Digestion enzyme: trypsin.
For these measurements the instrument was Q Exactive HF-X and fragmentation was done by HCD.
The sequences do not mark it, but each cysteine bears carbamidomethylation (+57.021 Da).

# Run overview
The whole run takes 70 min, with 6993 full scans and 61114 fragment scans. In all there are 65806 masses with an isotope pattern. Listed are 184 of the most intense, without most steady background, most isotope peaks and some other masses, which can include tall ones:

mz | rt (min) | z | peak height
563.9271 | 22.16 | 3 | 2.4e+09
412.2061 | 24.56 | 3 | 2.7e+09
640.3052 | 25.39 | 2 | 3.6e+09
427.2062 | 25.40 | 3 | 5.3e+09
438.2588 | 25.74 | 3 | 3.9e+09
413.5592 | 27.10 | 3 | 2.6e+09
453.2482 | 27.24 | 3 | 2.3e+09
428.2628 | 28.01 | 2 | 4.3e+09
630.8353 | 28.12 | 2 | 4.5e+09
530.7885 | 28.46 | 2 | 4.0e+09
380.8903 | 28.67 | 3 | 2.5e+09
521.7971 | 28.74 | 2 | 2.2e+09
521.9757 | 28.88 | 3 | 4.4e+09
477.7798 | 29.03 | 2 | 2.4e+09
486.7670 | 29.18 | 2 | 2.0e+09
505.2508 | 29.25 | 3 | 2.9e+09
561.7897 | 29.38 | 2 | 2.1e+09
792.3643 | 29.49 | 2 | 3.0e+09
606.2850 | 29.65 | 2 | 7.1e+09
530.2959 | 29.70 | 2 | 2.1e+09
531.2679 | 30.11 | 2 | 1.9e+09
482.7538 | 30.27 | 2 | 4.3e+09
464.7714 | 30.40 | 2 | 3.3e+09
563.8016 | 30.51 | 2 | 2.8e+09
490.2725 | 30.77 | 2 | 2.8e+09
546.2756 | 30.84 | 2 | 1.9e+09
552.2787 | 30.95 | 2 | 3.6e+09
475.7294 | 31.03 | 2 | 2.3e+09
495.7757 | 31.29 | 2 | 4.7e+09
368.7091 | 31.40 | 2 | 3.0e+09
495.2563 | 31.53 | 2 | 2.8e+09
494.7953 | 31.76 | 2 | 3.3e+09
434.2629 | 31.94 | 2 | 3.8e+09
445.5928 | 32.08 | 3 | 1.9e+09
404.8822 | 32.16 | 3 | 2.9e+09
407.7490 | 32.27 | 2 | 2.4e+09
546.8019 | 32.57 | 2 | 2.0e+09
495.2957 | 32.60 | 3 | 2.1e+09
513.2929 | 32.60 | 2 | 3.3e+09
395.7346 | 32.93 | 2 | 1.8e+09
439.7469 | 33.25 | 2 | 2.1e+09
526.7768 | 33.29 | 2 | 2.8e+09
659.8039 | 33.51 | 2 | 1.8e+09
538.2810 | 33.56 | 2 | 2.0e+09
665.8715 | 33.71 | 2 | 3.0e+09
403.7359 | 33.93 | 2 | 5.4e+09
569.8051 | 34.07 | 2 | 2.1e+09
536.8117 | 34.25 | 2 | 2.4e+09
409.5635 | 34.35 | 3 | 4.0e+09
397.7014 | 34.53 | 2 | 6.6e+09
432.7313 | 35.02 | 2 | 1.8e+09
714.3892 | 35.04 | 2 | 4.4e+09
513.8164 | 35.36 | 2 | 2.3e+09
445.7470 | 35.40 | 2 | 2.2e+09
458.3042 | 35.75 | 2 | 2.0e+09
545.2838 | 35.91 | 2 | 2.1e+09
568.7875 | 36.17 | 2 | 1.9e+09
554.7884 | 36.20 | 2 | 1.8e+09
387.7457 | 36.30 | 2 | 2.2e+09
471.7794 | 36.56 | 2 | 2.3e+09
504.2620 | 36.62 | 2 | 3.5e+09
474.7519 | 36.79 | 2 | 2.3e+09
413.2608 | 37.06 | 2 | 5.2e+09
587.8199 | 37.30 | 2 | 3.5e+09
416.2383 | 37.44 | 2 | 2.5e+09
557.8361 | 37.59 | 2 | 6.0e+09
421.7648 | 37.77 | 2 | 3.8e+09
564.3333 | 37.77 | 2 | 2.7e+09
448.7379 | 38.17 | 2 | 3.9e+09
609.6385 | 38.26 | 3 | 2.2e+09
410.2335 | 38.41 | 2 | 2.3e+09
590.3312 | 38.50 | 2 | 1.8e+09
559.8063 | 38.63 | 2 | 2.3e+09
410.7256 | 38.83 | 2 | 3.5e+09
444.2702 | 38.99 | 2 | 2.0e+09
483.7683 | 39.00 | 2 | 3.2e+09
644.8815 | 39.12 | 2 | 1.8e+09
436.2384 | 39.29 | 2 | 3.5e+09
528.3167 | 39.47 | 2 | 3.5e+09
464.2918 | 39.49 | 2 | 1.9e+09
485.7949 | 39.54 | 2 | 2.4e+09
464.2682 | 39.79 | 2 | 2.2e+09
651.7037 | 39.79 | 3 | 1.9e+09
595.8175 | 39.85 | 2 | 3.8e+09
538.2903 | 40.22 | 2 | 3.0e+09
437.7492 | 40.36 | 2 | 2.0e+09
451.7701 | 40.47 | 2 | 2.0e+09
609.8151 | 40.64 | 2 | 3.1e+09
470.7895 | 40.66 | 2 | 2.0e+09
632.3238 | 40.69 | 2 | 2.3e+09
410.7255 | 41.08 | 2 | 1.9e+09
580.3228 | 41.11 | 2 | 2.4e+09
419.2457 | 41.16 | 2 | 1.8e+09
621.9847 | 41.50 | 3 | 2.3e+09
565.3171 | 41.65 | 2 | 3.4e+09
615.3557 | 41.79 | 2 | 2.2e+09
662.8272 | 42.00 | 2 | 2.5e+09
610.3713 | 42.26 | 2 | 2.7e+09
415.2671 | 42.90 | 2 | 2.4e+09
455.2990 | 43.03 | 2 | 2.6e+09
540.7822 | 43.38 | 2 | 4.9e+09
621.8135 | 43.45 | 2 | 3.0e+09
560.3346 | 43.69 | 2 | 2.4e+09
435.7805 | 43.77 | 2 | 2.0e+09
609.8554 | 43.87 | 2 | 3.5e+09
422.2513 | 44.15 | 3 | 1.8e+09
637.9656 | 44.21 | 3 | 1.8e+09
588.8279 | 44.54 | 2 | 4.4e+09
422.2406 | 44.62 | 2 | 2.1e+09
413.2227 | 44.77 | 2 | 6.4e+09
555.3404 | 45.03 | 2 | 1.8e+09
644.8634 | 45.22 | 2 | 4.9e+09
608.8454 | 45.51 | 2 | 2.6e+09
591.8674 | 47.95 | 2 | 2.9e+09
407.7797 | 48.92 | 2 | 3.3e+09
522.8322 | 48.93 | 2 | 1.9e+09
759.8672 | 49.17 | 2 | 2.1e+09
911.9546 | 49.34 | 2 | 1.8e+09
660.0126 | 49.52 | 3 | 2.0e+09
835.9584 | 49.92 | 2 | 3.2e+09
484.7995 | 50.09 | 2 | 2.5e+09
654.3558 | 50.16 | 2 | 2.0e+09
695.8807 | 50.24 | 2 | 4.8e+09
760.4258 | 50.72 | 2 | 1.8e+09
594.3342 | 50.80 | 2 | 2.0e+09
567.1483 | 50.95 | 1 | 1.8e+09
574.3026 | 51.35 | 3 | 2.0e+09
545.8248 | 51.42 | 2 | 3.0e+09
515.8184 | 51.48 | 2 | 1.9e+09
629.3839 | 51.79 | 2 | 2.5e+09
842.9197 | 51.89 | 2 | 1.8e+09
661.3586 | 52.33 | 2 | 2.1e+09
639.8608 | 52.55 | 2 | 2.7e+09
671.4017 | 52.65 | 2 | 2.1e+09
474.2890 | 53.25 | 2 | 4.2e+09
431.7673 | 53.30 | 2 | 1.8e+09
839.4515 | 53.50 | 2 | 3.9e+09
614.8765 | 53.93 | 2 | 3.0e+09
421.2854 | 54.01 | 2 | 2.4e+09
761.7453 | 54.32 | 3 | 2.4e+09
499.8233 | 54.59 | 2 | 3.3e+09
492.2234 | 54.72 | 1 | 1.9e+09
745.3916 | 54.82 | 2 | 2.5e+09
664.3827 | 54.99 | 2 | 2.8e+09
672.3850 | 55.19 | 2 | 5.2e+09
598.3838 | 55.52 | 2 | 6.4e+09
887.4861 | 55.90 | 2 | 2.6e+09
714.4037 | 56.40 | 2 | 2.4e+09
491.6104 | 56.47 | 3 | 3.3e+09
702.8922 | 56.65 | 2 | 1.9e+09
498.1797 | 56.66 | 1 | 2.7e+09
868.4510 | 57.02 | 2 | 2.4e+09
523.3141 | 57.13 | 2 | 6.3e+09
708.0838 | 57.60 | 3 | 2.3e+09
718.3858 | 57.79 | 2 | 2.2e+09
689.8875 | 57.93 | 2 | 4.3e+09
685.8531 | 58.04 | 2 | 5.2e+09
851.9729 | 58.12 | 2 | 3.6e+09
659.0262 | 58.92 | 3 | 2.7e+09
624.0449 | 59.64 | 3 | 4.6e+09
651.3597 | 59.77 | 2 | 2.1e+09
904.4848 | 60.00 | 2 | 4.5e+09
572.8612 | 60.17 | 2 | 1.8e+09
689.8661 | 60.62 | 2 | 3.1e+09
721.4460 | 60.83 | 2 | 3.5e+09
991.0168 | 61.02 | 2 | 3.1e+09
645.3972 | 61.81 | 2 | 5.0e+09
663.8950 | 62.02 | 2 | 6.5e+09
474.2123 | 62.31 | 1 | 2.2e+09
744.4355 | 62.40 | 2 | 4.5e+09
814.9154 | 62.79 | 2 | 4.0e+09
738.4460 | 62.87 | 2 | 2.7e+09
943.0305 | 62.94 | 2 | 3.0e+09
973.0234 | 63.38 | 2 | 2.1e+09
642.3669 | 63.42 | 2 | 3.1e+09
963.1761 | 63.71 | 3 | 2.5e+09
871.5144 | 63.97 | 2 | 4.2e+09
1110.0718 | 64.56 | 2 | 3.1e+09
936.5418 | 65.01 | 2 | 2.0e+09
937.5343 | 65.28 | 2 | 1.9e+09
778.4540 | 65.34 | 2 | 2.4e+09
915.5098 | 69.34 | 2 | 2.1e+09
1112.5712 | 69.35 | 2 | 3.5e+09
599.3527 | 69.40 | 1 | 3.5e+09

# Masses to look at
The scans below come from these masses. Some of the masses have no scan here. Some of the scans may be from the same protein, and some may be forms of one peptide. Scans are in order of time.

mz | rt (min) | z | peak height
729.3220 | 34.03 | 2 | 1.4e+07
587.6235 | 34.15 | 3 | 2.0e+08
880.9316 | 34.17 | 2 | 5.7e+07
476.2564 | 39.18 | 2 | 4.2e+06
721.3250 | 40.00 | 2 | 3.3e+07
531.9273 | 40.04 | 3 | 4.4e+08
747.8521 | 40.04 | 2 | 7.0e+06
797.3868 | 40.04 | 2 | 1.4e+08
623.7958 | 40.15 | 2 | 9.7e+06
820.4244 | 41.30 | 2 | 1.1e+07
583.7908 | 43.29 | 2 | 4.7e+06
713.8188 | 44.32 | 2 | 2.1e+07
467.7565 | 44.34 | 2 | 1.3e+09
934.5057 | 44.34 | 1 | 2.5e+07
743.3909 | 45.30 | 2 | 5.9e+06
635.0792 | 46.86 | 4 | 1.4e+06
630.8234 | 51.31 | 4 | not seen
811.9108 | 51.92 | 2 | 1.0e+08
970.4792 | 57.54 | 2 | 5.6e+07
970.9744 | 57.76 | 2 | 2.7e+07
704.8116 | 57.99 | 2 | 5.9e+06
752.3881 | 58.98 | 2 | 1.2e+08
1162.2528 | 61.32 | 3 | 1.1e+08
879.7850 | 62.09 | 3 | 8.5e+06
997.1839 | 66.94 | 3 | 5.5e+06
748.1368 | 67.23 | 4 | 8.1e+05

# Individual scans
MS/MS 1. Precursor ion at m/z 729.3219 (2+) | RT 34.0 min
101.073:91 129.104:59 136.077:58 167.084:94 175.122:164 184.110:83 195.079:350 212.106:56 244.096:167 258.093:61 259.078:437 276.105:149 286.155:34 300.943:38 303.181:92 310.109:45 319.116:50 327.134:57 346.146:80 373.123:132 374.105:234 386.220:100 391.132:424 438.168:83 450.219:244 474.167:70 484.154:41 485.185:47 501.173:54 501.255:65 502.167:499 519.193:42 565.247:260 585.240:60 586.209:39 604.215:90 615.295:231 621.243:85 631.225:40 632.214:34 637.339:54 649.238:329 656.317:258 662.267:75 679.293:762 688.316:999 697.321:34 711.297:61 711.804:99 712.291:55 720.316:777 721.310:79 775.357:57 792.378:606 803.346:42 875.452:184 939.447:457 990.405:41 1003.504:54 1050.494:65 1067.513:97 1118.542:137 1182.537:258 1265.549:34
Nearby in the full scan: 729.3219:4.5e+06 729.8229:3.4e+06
Proposed peptide: QM(ox)DQFLNDM(ox)QR 99%
From: Trigger factor (tig, A0A4R9CHU2)
Labelled peaks: y1+ 175.122 | y2+ 303.181 | y3+ 450.219 | y4+ 565.247 | y5+ 679.293 | y6+ 792.378 | y7+ 939.447 | y8+ 1067.513 | y9+ 1182.537 | b2+ 276.105 | b3+ 391.132 | b4+ 519.193 | y2-NH3+ 286.155 | y3-CH4SO+ 386.220 | y5-CH4SO+ 615.295 | y5-NH3+ 662.267 | y6-NH3+ 775.357 | y7-CH4SO+ 875.452 | y8-CH4SO+ 1003.504 | y9-CH4SO+ 1118.542 | b2-CH4SO+ 212.106 | b2-H2O+ 258.093 | b2-NH3+ 259.078 | b3-CH4SO+ 327.134 | b3-H2O+ 373.123 | b3-NH3+ 374.105 | b4-NH3+ 502.167 | b5-NH3+ 649.238 | b8-H2O+ 990.405 | a1+ 101.073 | precursor-CH4SO++ 697.321 | precursor-H2O++ 720.316 | internal DQ 244.096

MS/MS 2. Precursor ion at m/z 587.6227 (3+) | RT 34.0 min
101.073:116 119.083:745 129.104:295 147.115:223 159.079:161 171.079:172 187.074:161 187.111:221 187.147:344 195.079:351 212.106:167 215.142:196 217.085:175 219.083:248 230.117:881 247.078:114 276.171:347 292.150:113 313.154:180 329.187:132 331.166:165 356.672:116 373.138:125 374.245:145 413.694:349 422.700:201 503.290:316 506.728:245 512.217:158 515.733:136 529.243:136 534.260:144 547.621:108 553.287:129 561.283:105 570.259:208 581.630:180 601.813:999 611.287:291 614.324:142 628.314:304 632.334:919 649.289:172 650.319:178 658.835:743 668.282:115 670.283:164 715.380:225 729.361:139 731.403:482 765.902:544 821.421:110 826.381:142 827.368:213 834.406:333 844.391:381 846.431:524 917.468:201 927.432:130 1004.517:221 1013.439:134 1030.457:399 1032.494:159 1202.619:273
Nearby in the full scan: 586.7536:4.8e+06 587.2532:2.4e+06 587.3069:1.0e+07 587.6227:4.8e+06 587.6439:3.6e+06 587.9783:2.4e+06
Proposed peptide: QDREVTDADVEENIK 99%
From: Trigger factor (tig, A0A4R9CHU2)
Labelled peaks: y1+ 147.115 | y3+ 374.245 | y4+ 503.290 | y5+ 632.334 | y6+ 731.403 | y7+ 846.431 | y8+ 917.468 | y9+ 1032.494 | b4+ 529.243 | b5+ 628.314 | b6+ 729.361 | b7+ 844.391 | b7++ 422.700 | b9+ 1030.457 | b9++ 515.733 | y1-H2O+ 129.104 | y5-H2O+ 614.324 | b4-NH3+ 512.217 | b5-NH3+ 611.287 | b6-NH3++ 356.672 | b7-H2O+ 826.381 | b7-NH3+ 827.368 | b7-H2O++ 413.694 | b9-NH3+ 1013.439 | b9-H2O++ 506.728 | a1+ 101.073 | internal EEN 373.138

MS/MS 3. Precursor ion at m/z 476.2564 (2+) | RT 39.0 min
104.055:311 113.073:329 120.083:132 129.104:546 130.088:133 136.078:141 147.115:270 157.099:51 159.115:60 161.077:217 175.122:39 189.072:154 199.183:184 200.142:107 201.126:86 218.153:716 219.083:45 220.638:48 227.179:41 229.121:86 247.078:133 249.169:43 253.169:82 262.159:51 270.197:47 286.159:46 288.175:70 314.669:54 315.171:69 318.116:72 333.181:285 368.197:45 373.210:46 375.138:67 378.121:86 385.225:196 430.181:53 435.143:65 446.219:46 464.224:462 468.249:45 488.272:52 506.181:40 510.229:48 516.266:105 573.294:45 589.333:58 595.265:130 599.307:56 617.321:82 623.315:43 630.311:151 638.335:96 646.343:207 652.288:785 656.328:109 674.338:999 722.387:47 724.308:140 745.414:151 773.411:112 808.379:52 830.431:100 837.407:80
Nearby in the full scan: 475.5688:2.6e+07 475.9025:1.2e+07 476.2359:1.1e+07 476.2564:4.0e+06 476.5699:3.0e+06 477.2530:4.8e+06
Proposed peptide: IDVLSM(ox)EK with an M+1 precursor 90%
From: Trigger factor (tig, A0A4R9CHU2)
Labelled peaks: y1+ 147.115 | y4+ 510.229 | y5+ 623.315 | y6+ 722.387 | y7+ 837.407 | b2+ 229.121 | y1-H2O+ 129.104 | y1-NH3+ 130.088 | y7-CH4SO+ 773.411 | a2+ 201.126 | imm. M 104.055

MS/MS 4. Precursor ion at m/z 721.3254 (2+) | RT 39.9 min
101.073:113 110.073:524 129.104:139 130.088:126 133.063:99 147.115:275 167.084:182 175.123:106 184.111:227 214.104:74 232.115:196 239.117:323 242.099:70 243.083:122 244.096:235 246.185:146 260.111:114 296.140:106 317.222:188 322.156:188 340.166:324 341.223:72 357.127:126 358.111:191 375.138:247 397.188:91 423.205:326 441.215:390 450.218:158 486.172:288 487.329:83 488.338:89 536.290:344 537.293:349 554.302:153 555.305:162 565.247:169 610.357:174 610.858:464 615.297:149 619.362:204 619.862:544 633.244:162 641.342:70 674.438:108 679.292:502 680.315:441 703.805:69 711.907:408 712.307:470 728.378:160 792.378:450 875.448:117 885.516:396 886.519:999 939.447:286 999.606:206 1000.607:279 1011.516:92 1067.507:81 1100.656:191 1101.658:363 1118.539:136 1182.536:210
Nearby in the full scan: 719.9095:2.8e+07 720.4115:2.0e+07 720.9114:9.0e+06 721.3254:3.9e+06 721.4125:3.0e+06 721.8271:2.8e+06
Against scan 1, the neutral mass is about 15.99 Da lighter. Shared peaks include scan 1's y1+, y3+, y4+, y5+, y6+, y7+, y8+ and y9+. Shifted by that mass: that scan's b2+ to 260.111, b3+ to 375.138.
Proposed peptide: QMDQFLNDM(ox)QR 99%
From: Trigger factor (tig, A0A4R9CHU2)
Labelled peaks: y1+ 175.123 | y3+ 450.218 | y4+ 565.247 | y5+ 679.292 | y6+ 792.378 | y7+ 939.447 | y8+ 1067.507 | y9+ 1182.536 | b2+ 260.111 | b3+ 375.138 | y6-CH4SO+ 728.378 | y7-CH4SO+ 875.448 | y9-CH4SO+ 1118.539 | b2-H2O+ 242.099 | b2-NH3+ 243.083 | b3-H2O+ 357.127 | b3-NH3+ 358.111 | b4-NH3+ 486.172 | b5-NH3+ 633.244 | a1+ 101.073 | a2+ 232.115

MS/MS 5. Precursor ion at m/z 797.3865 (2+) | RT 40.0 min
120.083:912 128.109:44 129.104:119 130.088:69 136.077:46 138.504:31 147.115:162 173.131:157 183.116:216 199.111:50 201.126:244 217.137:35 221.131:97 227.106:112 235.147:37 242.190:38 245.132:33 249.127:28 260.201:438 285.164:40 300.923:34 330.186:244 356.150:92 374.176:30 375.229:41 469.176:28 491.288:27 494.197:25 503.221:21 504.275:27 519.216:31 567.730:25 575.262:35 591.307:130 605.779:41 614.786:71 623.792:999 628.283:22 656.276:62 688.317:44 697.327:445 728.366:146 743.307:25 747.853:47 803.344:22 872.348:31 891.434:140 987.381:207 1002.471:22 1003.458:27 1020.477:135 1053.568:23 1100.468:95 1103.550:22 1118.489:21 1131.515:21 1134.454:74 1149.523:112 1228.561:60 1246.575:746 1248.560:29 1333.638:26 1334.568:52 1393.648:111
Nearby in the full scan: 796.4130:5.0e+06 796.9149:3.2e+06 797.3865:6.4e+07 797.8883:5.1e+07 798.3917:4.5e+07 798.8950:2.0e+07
Proposed peptide: VTFPEEYHSEDLK 99%
From: Trigger factor (tig, A0A4R9CHU2)
Labelled peaks: y1+ 147.115 | y2+ 260.201 | y3+ 375.229 | y4+ 504.275 | y5+ 591.307 | y6+ 728.366 | y7+ 891.434 | y8+ 1020.477 | y9+ 1149.523 | y9++ 575.262 | y10+ 1246.575 | y10++ 623.792 | y11+ 1393.648 | y11++ 697.327 | y12++ 747.853 | b2+ 201.126 | b8+ 1003.458 | b11+ 1334.568 | y1-H2O+ 129.104 | y1-NH3+ 130.088 | y2-H2O+ 242.190 | y8-H2O+ 1002.471 | y9-H2O+ 1131.515 | y10-H2O+ 1228.561 | y10-H2O++ 614.786 | y11-H2O++ 688.317 | b2-H2O+ 183.116 | b3-H2O+ 330.186 | a2+ 173.131 | internal PE-CO 199.111 | internal FP-CO 217.137 | internal TF-CO 221.131 | internal PE 227.106 | internal FP 245.132 | internal TF 249.127 | internal PEE 356.150 | internal FPE 374.176 | internal HSED 469.176 | internal FPEE 503.221 | internal PEEY 519.216 | internal PEEYH 656.276 | internal PEEYHS 743.307 | imm. F 120.083 | imm. Y 136.077

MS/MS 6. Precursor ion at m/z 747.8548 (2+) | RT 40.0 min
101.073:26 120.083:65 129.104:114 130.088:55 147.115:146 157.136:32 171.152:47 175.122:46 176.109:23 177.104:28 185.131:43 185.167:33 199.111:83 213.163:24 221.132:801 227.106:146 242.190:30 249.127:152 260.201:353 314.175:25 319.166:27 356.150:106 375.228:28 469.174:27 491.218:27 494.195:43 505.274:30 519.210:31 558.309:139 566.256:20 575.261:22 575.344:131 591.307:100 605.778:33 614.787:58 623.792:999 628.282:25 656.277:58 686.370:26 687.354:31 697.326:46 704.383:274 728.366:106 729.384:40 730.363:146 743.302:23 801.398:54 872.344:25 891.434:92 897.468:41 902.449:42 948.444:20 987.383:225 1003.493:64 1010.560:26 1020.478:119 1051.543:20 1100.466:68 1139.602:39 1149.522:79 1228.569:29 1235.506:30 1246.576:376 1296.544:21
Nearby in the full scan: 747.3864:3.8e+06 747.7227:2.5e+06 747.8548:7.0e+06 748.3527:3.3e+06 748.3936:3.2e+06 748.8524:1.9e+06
Relative to scan 5, this peptide measures about 99.06 Da lighter. The two peak together, so the shorter may have broken off the longer in the ion source. Shared peaks include that scan's y6+, y7+, y8+, y9+, y9++, y10+, y10++ and y11++. Shifted by that mass: that scan's b11+ to 1235.506 (b10+ here).
Proposed peptide: TFPEEYHSEDLK 99%
From: Trigger factor (tig, A0A4R9CHU2)
Labelled peaks: y1+ 147.115 | y2+ 260.201 | y3+ 375.228 | y5+ 591.307 | y6+ 728.366 | y7+ 891.434 | y8+ 1020.478 | y9+ 1149.522 | y9++ 575.261 | y10+ 1246.576 | y10++ 623.792 | y11++ 697.326 | b2+ 249.127 | b10+ 1235.506 | y1-H2O+ 129.104 | y1-NH3+ 130.088 | y2-H2O+ 242.190 | y9-H2O++ 566.256 | y10-H2O+ 1228.569 | y10-H2O++ 614.787 | a2+ 221.132 | internal PE-CO 199.111 | internal PE 227.106 | internal PEE 356.150 | internal HSED 469.174 | internal PEEYH 656.277 | imm. F 120.083

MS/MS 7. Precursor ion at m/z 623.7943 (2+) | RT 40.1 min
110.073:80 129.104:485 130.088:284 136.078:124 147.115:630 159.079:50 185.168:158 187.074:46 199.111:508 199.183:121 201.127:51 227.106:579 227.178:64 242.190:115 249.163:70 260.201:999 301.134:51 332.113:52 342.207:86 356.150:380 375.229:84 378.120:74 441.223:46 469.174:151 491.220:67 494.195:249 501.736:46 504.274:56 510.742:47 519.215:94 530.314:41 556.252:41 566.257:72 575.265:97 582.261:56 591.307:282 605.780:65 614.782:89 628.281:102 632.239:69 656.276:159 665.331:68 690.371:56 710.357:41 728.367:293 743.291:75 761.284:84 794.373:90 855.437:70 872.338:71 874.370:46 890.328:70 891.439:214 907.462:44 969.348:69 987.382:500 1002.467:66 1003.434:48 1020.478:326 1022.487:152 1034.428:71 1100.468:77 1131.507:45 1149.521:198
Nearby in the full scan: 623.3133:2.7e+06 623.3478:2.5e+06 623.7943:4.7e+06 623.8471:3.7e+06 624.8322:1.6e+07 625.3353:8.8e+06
Against scan 6, this peptide measures about 248.12 Da lighter. The peaks in common include that scan's y2+, y3+, y5+, y6+, y7+, y8+, y9+ and y9++. Moved by the same mass: scan 6's b10+ to 987.382 (b8+ here).
Proposed peptide: PEEYHSEDLK 99%
From: Trigger factor (tig, A0A4R9CHU2)
Labelled peaks: y1+ 147.115 | y2+ 260.201 | y3+ 375.229 | y4+ 504.274 | y5+ 591.307 | y6+ 728.367 | y7+ 891.439 | y8+ 1020.478 | y8++ 510.742 | y9+ 1149.521 | y9++ 575.265 | b2+ 227.106 | b3+ 356.150 | b4+ 519.215 | b5+ 656.276 | b8+ 987.382 | b8++ 494.195 | b9+ 1100.468 | y1-H2O+ 129.104 | y1-NH3+ 130.088 | y2-H2O+ 242.190 | y6-H2O+ 710.357 | y8-H2O+ 1002.467 | y8-H2O++ 501.736 | y9-H2O+ 1131.507 | y9-H2O++ 566.257 | a2+ 199.111 | a4+ 491.220 | a5+ 628.281 | precursor-H2O++ 614.782 | internal YH 301.134 | internal SED 332.113 | internal HSED 469.174 | imm. H 110.073 | imm. Y 136.078

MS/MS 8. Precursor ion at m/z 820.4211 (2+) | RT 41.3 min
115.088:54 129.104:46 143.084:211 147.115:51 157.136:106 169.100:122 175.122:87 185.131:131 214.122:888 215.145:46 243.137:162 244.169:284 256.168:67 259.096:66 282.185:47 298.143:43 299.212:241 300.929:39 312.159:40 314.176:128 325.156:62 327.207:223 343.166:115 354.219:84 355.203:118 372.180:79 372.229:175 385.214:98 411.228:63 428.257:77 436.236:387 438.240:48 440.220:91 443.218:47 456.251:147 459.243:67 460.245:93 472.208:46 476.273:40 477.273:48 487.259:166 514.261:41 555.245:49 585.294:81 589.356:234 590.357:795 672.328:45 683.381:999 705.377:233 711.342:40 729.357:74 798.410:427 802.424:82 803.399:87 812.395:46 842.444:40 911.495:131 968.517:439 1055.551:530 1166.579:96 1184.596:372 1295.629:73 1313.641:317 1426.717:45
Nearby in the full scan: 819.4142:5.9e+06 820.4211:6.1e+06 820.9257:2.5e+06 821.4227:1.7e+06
Proposed peptide: AAALEESGIDPVDQPK 99%
From: Trigger factor (tig, A0A4R9CHU2)
Labelled peaks: y1+ 147.115 | y2+ 244.169 | y3+ 372.229 | y4+ 487.259 | y6+ 683.381 | y7+ 798.410 | y8+ 911.495 | y9+ 968.517 | y10+ 1055.551 | y11+ 1184.596 | y12+ 1313.641 | y13+ 1426.717 | b2+ 143.084 | b3+ 214.122 | b4+ 327.207 | b5+ 456.251 | b6+ 585.294 | b7+ 672.328 | b8+ 729.357 | b9+ 842.444 | y1-H2O+ 129.104 | y3-H2O+ 354.219 | y3-NH3+ 355.203 | y11-H2O+ 1166.579 | y12-H2O+ 1295.629 | b5-H2O+ 438.240 | b8-H2O+ 711.342 | a2+ 115.088 | a4+ 299.212 | a5+ 428.257 | internal AL-CO 157.136 | internal AL 185.131 | internal LE 243.137 | internal AAL 256.168 | internal EE 259.096 | internal DPV 312.159 | internal ALE 314.176 | internal VDQ 343.166 | internal LEE 372.180 | internal AALE 385.214 | internal PVDQ 440.220 | internal ALEE 443.218

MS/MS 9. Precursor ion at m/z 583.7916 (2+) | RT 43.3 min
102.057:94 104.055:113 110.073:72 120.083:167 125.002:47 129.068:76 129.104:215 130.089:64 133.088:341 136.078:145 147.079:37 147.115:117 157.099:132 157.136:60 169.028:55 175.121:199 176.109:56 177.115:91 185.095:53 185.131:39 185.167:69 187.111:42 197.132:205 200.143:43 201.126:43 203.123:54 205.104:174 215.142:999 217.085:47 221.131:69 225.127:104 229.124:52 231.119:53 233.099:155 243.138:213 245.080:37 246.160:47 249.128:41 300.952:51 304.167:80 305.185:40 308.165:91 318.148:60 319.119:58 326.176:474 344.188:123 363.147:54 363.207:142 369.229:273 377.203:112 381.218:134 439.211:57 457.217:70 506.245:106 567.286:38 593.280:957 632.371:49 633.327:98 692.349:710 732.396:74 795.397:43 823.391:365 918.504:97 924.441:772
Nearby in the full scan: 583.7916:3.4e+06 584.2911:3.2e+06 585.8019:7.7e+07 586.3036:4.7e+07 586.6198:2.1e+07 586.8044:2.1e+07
Proposed peptide: EITMVSEMAR 99%
From: Transcription antiterminator BglG (CKN69_02755, A0A2R8A4X4)
Labelled peaks: y1+ 175.121 | y2+ 246.160 | y3+ 377.203 | y4+ 506.245 | y5+ 593.280 | y6+ 692.349 | y7+ 823.391 | y8+ 924.441 | b2+ 243.138 | b3+ 344.188 | b2-H2O+ 225.127 | b3-H2O+ 326.176 | b4-H2O+ 457.217 | a1+ 102.057 | a2+ 215.142 | internal VS 187.111 | internal MV-CO 203.123 | internal TM-CO 205.104 | internal SE 217.085 | internal MV 231.119 | internal TM 233.099 | imm. M 104.055

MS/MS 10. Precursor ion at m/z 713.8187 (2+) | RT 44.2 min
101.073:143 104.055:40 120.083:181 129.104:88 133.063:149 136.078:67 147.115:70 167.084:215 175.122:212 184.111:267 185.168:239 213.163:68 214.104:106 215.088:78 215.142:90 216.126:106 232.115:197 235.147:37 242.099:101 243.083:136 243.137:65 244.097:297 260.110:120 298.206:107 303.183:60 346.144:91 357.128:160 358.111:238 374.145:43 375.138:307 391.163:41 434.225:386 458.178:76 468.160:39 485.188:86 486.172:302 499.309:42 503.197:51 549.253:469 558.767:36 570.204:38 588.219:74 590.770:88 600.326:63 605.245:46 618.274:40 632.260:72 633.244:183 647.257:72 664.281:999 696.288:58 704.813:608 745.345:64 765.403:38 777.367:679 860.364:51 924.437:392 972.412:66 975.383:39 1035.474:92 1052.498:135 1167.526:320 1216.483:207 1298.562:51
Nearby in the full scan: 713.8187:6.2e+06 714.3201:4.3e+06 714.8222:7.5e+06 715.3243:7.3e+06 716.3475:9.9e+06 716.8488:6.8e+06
Compared with scan 4, this peptide measures about 15.01 Da lighter. Shared peaks include that scan's b2+, b3+ and y1+. Moved by the same mass: that scan's y5+ to 664.281, y6+ to 777.367, y7+ to 924.437, y8+ to 1052.498, y9+ to 1167.526.
Proposed peptide: QMDQFLN(deam)DMQR 99%
From: Trigger factor (tig, A0A4R9CHU2)
Labelled peaks: y1+ 175.122 | y2+ 303.183 | y3+ 434.225 | y4+ 549.253 | y5+ 664.281 | y6+ 777.367 | y7+ 924.437 | y8+ 1052.498 | y9+ 1167.526 | y10+ 1298.562 | b2+ 260.110 | b3+ 375.138 | b4+ 503.197 | y5-NH3+ 647.257 | y8-NH3+ 1035.474 | b2-H2O+ 242.099 | b2-NH3+ 243.083 | b3-H2O+ 357.128 | b3-NH3+ 358.111 | b4-H2O+ 485.188 | b4-NH3+ 486.172 | b5-H2O+ 632.260 | b5-NH3+ 633.244 | b6-H2O+ 745.345 | a1+ 101.073 | a2+ 232.115 | precursor-H2O++ 704.813 | internal DQ 244.097 | internal DQF 391.163 | imm. M 104.055 | imm. F 120.083

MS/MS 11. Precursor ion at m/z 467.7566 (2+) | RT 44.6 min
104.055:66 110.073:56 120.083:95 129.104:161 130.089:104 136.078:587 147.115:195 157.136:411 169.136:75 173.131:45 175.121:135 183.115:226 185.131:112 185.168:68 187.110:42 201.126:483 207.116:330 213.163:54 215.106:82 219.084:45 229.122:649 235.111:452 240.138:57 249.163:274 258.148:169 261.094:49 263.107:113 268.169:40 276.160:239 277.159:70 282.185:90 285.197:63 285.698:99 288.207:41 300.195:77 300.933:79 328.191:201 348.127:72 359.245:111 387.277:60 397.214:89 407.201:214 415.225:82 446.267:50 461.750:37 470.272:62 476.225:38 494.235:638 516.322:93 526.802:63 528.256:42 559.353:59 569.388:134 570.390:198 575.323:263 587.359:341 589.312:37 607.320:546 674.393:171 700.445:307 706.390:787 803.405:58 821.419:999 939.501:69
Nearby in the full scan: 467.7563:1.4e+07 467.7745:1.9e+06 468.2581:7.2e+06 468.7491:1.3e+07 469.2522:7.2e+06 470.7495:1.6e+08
Proposed peptide: IDVLSMEK 99%
From: Trigger factor (tig, A0A4R9CHU2)
Labelled peaks: y1+ 147.115 | y2+ 276.160 | y3+ 407.201 | y4+ 494.235 | y5+ 607.320 | y6+ 706.390 | y7+ 821.419 | b2+ 229.122 | b3+ 328.191 | y1-H2O+ 129.104 | y1-NH3+ 130.089 | y2-H2O+ 258.148 | y4-H2O+ 476.225 | y5-H2O+ 589.312 | y7-H2O+ 803.405 | a2+ 201.126 | a3+ 300.195 | internal VL-CO 185.168 | internal DV-CO 187.110 | internal VL 213.163 | internal DV 215.106 | internal SM 219.084 | internal ME 261.094 | internal SME 348.127 | internal DVLS 415.225 | imm. M 104.055

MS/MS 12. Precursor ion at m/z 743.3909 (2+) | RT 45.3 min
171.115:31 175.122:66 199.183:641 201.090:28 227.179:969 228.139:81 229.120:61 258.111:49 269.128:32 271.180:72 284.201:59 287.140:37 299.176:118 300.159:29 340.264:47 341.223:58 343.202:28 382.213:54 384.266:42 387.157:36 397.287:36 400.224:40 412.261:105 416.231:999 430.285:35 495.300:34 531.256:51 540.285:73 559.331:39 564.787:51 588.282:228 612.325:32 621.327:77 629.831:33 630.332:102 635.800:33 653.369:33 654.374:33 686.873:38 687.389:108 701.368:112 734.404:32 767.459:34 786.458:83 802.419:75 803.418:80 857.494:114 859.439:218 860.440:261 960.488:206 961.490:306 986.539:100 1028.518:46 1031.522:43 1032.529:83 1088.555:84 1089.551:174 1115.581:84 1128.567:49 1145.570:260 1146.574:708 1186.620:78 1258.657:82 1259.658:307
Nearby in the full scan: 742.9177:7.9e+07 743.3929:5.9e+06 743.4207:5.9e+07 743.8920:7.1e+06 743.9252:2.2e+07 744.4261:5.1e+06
Proposed peptide: LN(deam)AAEEAVQEAAIR 85%
From: Trigger factor (tig, A0A4R9CHU2)
Labelled peaks: y1+ 175.122 | y4+ 430.285 | y5+ 559.331 | y6+ 687.389 | y7+ 786.458 | y8+ 857.494 | y9+ 986.539 | y10+ 1115.581 | y11+ 1186.620 | b2+ 229.120 | b3+ 300.159 | y2-NH3+ 271.180

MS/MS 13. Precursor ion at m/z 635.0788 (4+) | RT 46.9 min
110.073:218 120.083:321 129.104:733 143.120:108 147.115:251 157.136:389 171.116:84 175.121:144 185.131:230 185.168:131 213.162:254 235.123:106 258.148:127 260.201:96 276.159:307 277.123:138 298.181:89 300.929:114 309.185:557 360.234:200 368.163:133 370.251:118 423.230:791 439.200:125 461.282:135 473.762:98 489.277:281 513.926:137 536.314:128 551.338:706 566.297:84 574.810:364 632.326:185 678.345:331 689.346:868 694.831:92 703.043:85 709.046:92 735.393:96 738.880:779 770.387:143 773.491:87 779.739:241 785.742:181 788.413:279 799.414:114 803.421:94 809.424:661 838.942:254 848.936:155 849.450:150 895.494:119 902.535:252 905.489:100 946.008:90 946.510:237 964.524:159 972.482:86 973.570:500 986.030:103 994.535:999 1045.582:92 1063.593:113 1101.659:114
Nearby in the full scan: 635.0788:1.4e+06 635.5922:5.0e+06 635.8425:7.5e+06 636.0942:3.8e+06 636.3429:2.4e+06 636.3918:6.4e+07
Proposed peptide: QAVDNAEIVELPHVMVHDEVHR 60%
From: Trigger factor (tig, A0A4R9CHU2), if the peptide is right
Labelled peaks: y1+ 175.121 | y11++ 678.345 | y13++ 799.414 | y14++ 848.936 | y14+++ 566.297 | y15++ 905.489 | imm. H 110.073

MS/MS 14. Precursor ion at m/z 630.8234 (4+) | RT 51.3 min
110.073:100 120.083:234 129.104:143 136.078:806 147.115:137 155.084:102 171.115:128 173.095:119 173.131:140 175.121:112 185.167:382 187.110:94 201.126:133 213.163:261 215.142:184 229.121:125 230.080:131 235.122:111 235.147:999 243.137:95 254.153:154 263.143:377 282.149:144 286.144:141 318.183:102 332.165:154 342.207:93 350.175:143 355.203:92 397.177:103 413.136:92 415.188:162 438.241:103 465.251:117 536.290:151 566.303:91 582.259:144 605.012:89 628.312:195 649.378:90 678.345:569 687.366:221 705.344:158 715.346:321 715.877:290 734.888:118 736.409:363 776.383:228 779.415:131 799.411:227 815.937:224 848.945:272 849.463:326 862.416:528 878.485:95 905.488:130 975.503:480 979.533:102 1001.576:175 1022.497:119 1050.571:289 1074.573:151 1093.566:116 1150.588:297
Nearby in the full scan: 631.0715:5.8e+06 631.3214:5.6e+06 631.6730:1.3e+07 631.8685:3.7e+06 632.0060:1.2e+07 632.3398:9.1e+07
Proposed peptide: (pyro)-QAVDNAEIVELPHVMVHDEVHR 90%
From: Trigger factor (tig, A0A4R9CHU2)
Labelled peaks: y1+ 175.121 | y8+ 1022.497 | y11++ 678.345 | y12++ 734.888 | y13++ 799.411 | y14++ 848.945 | y14+++ 566.303 | y15++ 905.488 | b3+ 282.149 | b4+ 397.177 | b6+ 582.259 | a2+ 155.084 | a3+ 254.153 | imm. H 110.073
Probable co-eluting peptide: VYSLGPTTVIFSGADTHK (3+, m/z 631.67): y1+ 147.115 | b2+ 263.143 | b3+ 350.175 | y6+ 628.312 | y7+ 715.346 | y8+ 862.416 | y9+ 975.503 | y10+ 1074.573

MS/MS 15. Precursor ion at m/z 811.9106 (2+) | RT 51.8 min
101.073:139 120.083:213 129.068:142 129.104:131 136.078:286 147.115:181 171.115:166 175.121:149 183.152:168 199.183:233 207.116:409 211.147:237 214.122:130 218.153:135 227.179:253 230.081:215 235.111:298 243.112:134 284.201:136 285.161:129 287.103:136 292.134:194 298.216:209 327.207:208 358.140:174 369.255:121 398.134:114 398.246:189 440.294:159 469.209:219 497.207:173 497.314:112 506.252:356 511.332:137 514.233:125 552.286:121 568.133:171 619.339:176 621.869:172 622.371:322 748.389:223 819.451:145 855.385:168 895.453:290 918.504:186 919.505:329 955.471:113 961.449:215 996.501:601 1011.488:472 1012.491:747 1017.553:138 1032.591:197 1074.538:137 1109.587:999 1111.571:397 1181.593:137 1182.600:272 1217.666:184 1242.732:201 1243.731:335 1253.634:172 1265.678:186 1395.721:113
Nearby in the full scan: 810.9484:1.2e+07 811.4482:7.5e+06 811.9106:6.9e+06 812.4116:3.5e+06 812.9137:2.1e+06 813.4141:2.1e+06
Proposed peptide: GANDGVLTFEITEEK 99%
From: Trigger factor (tig, A0A4R9CHU2)
Labelled peaks: y1+ 147.115 | y4+ 506.252 | y5+ 619.339 | y6+ 748.389 | y7+ 895.453 | y8+ 996.501 | y9+ 1109.587 | y11+ 1265.678 | b2+ 129.068 | b3+ 243.112 | b4+ 358.140 | b6+ 514.233 | y1-H2O+ 129.104 | b5-NH3+ 398.134 | b6-NH3+ 497.207 | a2+ 101.073 | internal NDG 287.103 | imm. F 120.083
Probable co-eluting peptide: LLAAAAVGVTSDTFER (2+, m/z 810.95): y1+ 175.121 | b2+ 227.179 | b3+ 298.216 | b4+ 369.255 | b5+ 440.294 | b6+ 511.332 | y4+ 552.286 | y9+ 1011.488 | y11+ 1181.593

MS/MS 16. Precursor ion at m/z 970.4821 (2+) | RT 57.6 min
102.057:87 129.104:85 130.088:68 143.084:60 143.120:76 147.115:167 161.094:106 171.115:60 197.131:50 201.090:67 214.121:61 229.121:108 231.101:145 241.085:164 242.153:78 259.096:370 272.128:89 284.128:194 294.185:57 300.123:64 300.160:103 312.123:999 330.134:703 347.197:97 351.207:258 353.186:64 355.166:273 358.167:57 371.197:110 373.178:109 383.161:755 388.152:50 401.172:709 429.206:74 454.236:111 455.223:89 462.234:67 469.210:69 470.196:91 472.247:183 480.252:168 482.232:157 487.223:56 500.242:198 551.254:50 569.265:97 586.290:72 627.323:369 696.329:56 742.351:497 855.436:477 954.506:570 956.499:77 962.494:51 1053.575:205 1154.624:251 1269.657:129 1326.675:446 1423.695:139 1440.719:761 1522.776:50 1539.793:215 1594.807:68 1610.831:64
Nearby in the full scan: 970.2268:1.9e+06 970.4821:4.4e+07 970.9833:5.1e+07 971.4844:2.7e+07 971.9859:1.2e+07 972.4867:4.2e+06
Proposed peptide: EEAAVNGDTVVIDFEGFK 99%
From: Trigger factor (tig, A0A4R9CHU2)
Labelled peaks: y1+ 147.115 | y2+ 294.185 | y3+ 351.207 | y4+ 480.252 | y5+ 627.323 | y6+ 742.351 | y7+ 855.436 | y8+ 954.506 | y9+ 1053.575 | y10+ 1154.624 | y11+ 1269.657 | y12+ 1326.675 | y13+ 1440.719 | y14+ 1539.793 | y15+ 1610.831 | b2+ 259.096 | b3+ 330.134 | b4+ 401.172 | b5+ 500.242 | y1-H2O+ 129.104 | y1-NH3+ 130.088 | y13-NH3+ 1423.695 | y14-NH3+ 1522.776 | b2-H2O+ 241.085 | b3-H2O+ 312.123 | b4-H2O+ 383.161 | b5-H2O+ 482.232 | a1+ 102.057 | a2+ 231.101 | a4+ 373.178 | a5+ 472.247 | internal AA 143.084 | internal AV-CO 143.120 | internal AV 171.115 | internal EA 201.090 | internal VN 214.121 | internal ID 229.121 | internal AAV 242.153 | internal EAA 272.128 | internal EAAV 371.197 | internal NGDT 388.152

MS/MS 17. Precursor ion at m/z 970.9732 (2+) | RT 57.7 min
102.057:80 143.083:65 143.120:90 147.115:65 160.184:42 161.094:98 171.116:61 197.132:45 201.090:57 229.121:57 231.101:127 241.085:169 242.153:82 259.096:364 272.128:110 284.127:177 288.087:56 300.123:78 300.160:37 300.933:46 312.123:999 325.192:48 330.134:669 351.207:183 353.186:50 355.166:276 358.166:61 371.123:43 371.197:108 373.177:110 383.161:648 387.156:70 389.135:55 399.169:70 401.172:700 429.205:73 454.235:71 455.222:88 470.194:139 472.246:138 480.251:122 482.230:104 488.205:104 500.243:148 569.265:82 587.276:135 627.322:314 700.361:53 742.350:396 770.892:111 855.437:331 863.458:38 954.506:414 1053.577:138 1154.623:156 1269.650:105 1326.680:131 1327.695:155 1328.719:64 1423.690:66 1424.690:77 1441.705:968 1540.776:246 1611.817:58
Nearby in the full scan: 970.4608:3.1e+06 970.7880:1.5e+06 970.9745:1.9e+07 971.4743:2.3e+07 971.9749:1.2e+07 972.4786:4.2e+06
Relative to scan 16, this peptide measures about 0.98 Da heavier. Recurring here: that scan's y5+, y6+, y7+, y8+, y9+, y10+, y11+ and y12+. Moved by the same mass: that scan's y13+ to 1441.705, y14+ to 1540.776, y15+ to 1611.817.
Proposed peptide: EEAAVN(deam)GDTVVIDFEGFK 99%
From: Trigger factor (tig, A0A4R9CHU2)
Labelled peaks: y1+ 147.115 | y3+ 351.207 | y4+ 480.251 | y5+ 627.322 | y6+ 742.350 | y7+ 855.437 | y8+ 954.506 | y9+ 1053.577 | y10+ 1154.623 | y11+ 1269.650 | y12+ 1326.680 | y13+ 1441.705 | y14+ 1540.776 | y14++ 770.892 | y15+ 1611.817 | b2+ 259.096 | b3+ 330.134 | b4+ 401.172 | b5+ 500.243 | y13-H2O+ 1423.690 | y13-NH3+ 1424.690 | b2-H2O+ 241.085 | b3-H2O+ 312.123 | b4-H2O+ 383.161 | b5-H2O+ 482.230 | a1+ 102.057 | a2+ 231.101 | a4+ 373.177 | a5+ 472.246 | internal AA 143.083 | internal AV-CO 143.120 | internal AV 171.116 | internal EA 201.090 | internal ID 229.121 | internal AAV 242.153 | internal EAA 272.128 | internal N(deam)GD 288.087 | internal EAAV 371.197 | internal VN(deam)GD 387.156 | internal N(deam)GDT 389.135

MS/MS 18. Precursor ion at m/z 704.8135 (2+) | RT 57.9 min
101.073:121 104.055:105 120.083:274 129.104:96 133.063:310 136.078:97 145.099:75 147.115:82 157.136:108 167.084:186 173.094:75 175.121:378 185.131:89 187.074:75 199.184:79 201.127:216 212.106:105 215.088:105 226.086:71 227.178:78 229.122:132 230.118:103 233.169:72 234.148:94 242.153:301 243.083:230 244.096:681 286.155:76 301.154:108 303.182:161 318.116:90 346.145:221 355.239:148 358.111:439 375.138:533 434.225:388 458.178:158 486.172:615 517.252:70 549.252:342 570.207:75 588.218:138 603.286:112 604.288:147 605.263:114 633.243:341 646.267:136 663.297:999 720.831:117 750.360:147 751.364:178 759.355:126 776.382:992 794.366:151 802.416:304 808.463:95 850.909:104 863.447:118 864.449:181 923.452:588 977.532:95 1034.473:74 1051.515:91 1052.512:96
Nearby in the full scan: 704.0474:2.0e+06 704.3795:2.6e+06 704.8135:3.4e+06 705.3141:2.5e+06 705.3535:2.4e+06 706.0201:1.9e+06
Against scan 10, the neutral mass is about 18.01 Da lighter. Recurring here: that scan's y1+, y2+, y3+ and y4+.
Proposed peptide: (pyro)-QMDQFLNDMQR 99%
From: Trigger factor (tig, A0A4R9CHU2)
Labelled peaks: y1+ 175.121 | y2+ 303.182 | y3+ 434.225 | y4+ 549.252 | y5+ 663.297 | y6+ 776.382 | y7+ 923.452 | y8+ 1051.515 | b2+ 243.083 | b3+ 358.111 | b4+ 486.172 | b5+ 633.243 | y2-NH3+ 286.155 | y5-NH3+ 646.267 | y6-NH3+ 759.355 | y8-H2O++ 517.252 | a2+ 215.088 | a4+ 458.178 | internal DQ 244.096 | internal MDQ 375.138 | imm. Q 101.073 | imm. M 104.055 | imm. F 120.083 | y8+ M+1 1052.512

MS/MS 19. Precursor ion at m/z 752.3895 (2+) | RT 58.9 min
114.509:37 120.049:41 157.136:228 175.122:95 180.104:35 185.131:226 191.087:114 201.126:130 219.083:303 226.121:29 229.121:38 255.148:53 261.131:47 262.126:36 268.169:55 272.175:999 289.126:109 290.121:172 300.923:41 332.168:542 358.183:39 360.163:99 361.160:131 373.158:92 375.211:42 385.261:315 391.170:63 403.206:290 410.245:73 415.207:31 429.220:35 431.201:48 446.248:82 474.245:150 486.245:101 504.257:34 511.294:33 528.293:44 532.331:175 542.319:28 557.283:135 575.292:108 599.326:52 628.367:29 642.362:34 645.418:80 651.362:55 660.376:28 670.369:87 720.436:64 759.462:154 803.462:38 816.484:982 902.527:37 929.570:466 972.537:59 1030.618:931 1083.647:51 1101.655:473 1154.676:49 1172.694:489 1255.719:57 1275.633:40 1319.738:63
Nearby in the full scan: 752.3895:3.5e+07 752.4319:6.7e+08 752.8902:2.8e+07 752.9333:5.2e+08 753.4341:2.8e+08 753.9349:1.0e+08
Proposed peptide: DIDEEVETLAELK 90%
From: Trigger factor (tig, A0A4R9CHU2)
Labelled peaks: y7+ 803.462 | y8+ 902.527 | y11+ 1275.633 | b2+ 229.121 | a2+ 201.126

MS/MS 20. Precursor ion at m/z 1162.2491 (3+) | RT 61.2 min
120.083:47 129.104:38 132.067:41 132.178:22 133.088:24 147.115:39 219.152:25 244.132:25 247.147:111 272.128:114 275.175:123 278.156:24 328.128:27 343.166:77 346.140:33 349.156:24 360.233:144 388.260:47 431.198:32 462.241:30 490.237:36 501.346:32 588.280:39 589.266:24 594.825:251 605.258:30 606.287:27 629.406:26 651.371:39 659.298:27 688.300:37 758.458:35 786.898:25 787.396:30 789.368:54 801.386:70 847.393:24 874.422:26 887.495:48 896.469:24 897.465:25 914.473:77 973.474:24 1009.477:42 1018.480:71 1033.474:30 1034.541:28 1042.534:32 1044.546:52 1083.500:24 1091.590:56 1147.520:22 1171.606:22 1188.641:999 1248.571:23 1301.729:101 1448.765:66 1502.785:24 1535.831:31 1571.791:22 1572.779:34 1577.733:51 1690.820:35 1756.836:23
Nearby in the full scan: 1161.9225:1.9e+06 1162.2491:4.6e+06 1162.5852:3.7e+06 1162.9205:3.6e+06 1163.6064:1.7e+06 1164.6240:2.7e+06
Proposed peptide: DGVAFDGGKGENTSLELGSNSFIPGFEEQLIGAK with an M+1 precursor 70%; or DGVAFDGGKGENTSLELGSN(deam)SFIPGFEEQLIGAK 30%
From: Trigger factor (tig, A0A4R9CHU2)
Labelled peaks (top candidate): y1+ 147.115 | y3+ 275.175 | y4+ 388.260 | y5+ 501.346 | y6+ 629.406 | y7+ 758.458 | y8+ 887.495 | y10+ 1091.590 | y11+ 1188.641 | y11++ 594.825 | y12+ 1301.729 | y12++ 651.371 | y14+ 1535.831 | y17++ 897.465 | b3+ 272.128 | b4+ 343.166 | b5+ 490.237 | b6+ 605.258 | b11+ 1033.474 | b12+ 1147.520 | b13+ 1248.571 | b16+ 1577.733 | b16++ 789.368 | b17+ 1690.820 | b18++ 874.422 | b21++ 1018.480 | y1-H2O+ 129.104 | y11-NH3+ 1171.606 | b14-H2O++ 659.298 | b21-H2O++ 1009.477 | b22-NH3++ 1083.500 | a3+ 244.132 | a5+ 462.241 | internal GSNS 346.140 | internal NSF 349.156 | internal PGFE 431.198 | internal PGFEEQ 688.300 | imm. F 120.083

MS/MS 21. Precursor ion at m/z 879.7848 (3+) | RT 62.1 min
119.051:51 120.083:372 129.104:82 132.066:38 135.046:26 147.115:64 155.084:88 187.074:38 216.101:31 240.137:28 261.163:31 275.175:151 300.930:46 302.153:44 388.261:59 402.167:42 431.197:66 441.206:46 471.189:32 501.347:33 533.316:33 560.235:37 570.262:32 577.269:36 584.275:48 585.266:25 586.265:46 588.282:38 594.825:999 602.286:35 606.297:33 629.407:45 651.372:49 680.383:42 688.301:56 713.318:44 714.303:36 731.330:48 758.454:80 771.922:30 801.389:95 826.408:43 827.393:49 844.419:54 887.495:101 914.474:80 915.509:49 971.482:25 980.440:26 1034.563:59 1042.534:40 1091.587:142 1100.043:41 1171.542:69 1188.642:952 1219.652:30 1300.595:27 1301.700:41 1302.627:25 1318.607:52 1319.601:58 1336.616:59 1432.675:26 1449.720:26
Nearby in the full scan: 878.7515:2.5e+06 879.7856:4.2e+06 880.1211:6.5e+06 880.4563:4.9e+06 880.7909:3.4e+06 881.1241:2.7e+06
Proposed peptide: GENTSLELGSNSFIPGFEEQLIGAK 99%
From: Trigger factor (tig, A0A4R9CHU2)
Labelled peaks: y1+ 147.115 | y3+ 275.175 | y4+ 388.261 | y5+ 501.347 | y6+ 629.407 | y7+ 758.454 | y8+ 887.495 | y9+ 1034.563 | y10+ 1091.587 | y11+ 1188.642 | y11++ 594.825 | y12++ 651.372 | b2+ 187.074 | b4+ 402.167 | b6+ 602.286 | b7+ 731.330 | b8+ 844.419 | b13+ 1336.616 | y1-H2O+ 129.104 | b5-H2O+ 471.189 | b6-H2O+ 584.275 | b7-H2O+ 713.318 | b7-NH3+ 714.303 | b8-H2O+ 826.408 | b8-NH3+ 827.393 | b12-H2O+ 1171.542 | b13-H2O+ 1318.607 | b13-NH3+ 1319.601 | b14-NH3+ 1432.675 | internal PG 155.084 | internal NT 216.101 | internal FI 261.163 | internal PGF 302.153 | internal PGFE 431.197 | internal PGFEEQ 688.301 | imm. F 120.083

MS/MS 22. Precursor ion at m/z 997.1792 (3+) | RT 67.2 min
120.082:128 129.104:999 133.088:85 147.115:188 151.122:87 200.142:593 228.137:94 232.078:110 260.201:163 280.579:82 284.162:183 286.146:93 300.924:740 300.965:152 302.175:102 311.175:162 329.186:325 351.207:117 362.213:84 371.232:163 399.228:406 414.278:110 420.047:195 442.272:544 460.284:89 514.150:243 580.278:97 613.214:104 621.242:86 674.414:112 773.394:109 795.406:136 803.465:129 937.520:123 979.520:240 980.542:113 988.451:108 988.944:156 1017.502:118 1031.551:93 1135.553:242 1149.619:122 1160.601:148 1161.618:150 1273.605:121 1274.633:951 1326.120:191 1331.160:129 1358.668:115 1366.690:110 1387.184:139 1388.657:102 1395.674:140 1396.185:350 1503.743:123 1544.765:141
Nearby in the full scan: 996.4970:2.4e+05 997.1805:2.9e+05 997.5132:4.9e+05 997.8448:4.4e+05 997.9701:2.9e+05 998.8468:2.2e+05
Proposed peptide: AKELPELDDEFAKDIDEEVETLAELK 90%
From: Trigger factor (tig, A0A4R9CHU2)
Labelled peaks: y1+ 147.115 | y2+ 260.201 | y4+ 460.284 | y6+ 674.414 | y7+ 803.465 | y13+ 1503.743 | y22++ 1274.633 | y23++ 1331.160 | b2+ 200.142 | b3+ 329.186 | b4+ 442.272 | b12+ 1358.668 | y1-H2O+ 129.104 | y3-H2O+ 371.232 | y24-NH3++ 1387.184 | b3-H2O+ 311.175 | a4+ 414.278 | imm. F 120.082

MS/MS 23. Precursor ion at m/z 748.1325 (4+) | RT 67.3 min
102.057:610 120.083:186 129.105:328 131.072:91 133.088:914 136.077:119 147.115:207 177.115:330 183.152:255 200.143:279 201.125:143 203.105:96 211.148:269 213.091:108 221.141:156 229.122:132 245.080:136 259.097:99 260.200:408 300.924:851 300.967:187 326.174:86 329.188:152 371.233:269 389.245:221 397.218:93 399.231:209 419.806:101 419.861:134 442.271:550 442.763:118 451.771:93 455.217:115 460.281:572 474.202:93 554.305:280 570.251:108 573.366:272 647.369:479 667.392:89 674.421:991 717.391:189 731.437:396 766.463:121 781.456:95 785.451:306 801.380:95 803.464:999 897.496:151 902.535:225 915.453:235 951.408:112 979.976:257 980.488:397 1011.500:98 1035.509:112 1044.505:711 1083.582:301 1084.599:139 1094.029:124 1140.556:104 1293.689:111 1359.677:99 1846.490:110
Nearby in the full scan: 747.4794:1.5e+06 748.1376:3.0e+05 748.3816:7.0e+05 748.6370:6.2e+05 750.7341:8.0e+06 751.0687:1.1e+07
The same neutral mass as scan 22, in a different charge state and at about the same time. Recurring here: that scan's b2+, b3+, b4+, y1+, y2+, y4+, y6+ and y7+.
Proposed peptide: AKELPELDDEFAKDIDEEVETLAELK 99%
From: Trigger factor (tig, A0A4R9CHU2)
Labelled peaks: y1+ 147.115 | y2+ 260.200 | y3+ 389.245 | y4+ 460.281 | y5+ 573.366 | y6+ 674.421 | y7+ 803.464 | y8+ 902.535 | y8++ 451.771 | b2+ 200.143 | b3+ 329.188 | b4+ 442.271 | b7+ 781.456 | b9+ 1011.500 | b10+ 1140.556 | b14++ 801.380 | b16++ 915.453 | b17++ 979.976 | b18++ 1044.505 | b19++ 1094.029 | y1-H2O+ 129.105 | y3-H2O+ 371.233 | y7-H2O+ 785.451 | y8-H2O++ 442.763 | b6-NH3++ 326.174 | b18-H2O++ 1035.509 | internal LP-CO 183.152 | internal LD-CO 201.125 | internal LP 211.148 | internal LD 229.122 | internal DE 245.080 | internal EE 259.097 | internal PELD 455.217 | internal PELDD 570.251 | imm. E 102.057 | imm. F 120.083

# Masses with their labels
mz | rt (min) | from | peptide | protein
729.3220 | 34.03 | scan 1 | QM(ox)DQFLNDM(ox)QR | tig
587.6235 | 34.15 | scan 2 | QDREVTDADVEENIK | tig
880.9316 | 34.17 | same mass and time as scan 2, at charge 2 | QDREVTDADVEENIK | tig
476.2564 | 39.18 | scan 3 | IDVLSM(ox)EK with an M+1 precursor | tig
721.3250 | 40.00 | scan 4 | QMDQFLNDM(ox)QR | tig
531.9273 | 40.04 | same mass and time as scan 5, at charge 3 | VTFPEEYHSEDLK | tig
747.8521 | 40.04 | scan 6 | TFPEEYHSEDLK | tig
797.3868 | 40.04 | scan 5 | VTFPEEYHSEDLK | tig
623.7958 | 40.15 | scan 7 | PEEYHSEDLK | tig
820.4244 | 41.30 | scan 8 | AAALEESGIDPVDQPK | tig
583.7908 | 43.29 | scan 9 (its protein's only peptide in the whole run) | EITMVSEMAR | Transcription antiterminator BglG (A0A2R8A4X4) (rests on one peptide)
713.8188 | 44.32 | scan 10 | QMDQFLN(deam)DMQR | tig
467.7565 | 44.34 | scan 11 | IDVLSMEK | tig
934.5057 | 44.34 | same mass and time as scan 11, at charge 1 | IDVLSMEK | tig
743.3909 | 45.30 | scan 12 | LN(deam)AAEEAVQEAAIR | tig
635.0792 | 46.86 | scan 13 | QAVDNAEIVELPHVMVHDEVHR (uncertain) | tig, if the peptide is right
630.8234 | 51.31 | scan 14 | (pyro)-QAVDNAEIVELPHVMVHDEVHR | tig
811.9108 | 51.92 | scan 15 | GANDGVLTFEITEEK | tig
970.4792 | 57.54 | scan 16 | EEAAVNGDTVVIDFEGFK | tig
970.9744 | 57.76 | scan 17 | EEAAVN(deam)GDTVVIDFEGFK | tig
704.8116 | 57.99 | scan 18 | (pyro)-QMDQFLNDMQR | tig
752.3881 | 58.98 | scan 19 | DIDEEVETLAELK | tig
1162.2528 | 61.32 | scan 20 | DGVAFDGGKGENTSLELGSNSFIPGFEEQLIGAK with an M+1 precursor (uncertain) | tig
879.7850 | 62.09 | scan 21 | GENTSLELGSNSFIPGFEEQLIGAK | tig
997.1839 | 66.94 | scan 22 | AKELPELDDEFAKDIDEEVETLAELK | tig
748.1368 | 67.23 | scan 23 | AKELPELDDEFAKDIDEEVETLAELK | tig

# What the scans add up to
- Scans 1, 2, 3, 4, 5, 6, 7, 8, 10, 11, 12, 14, 15, 16, 17, 18, 19, 20, 21, 22 and 23: 15 peptides of Trigger factor (tig, A0A4R9CHU2). These scans cover residues 9-23, 77-100, 129-143, 156-207, 216-228, 243-268 and 280-326 of its 426 residues. Scan 13 may belong here too.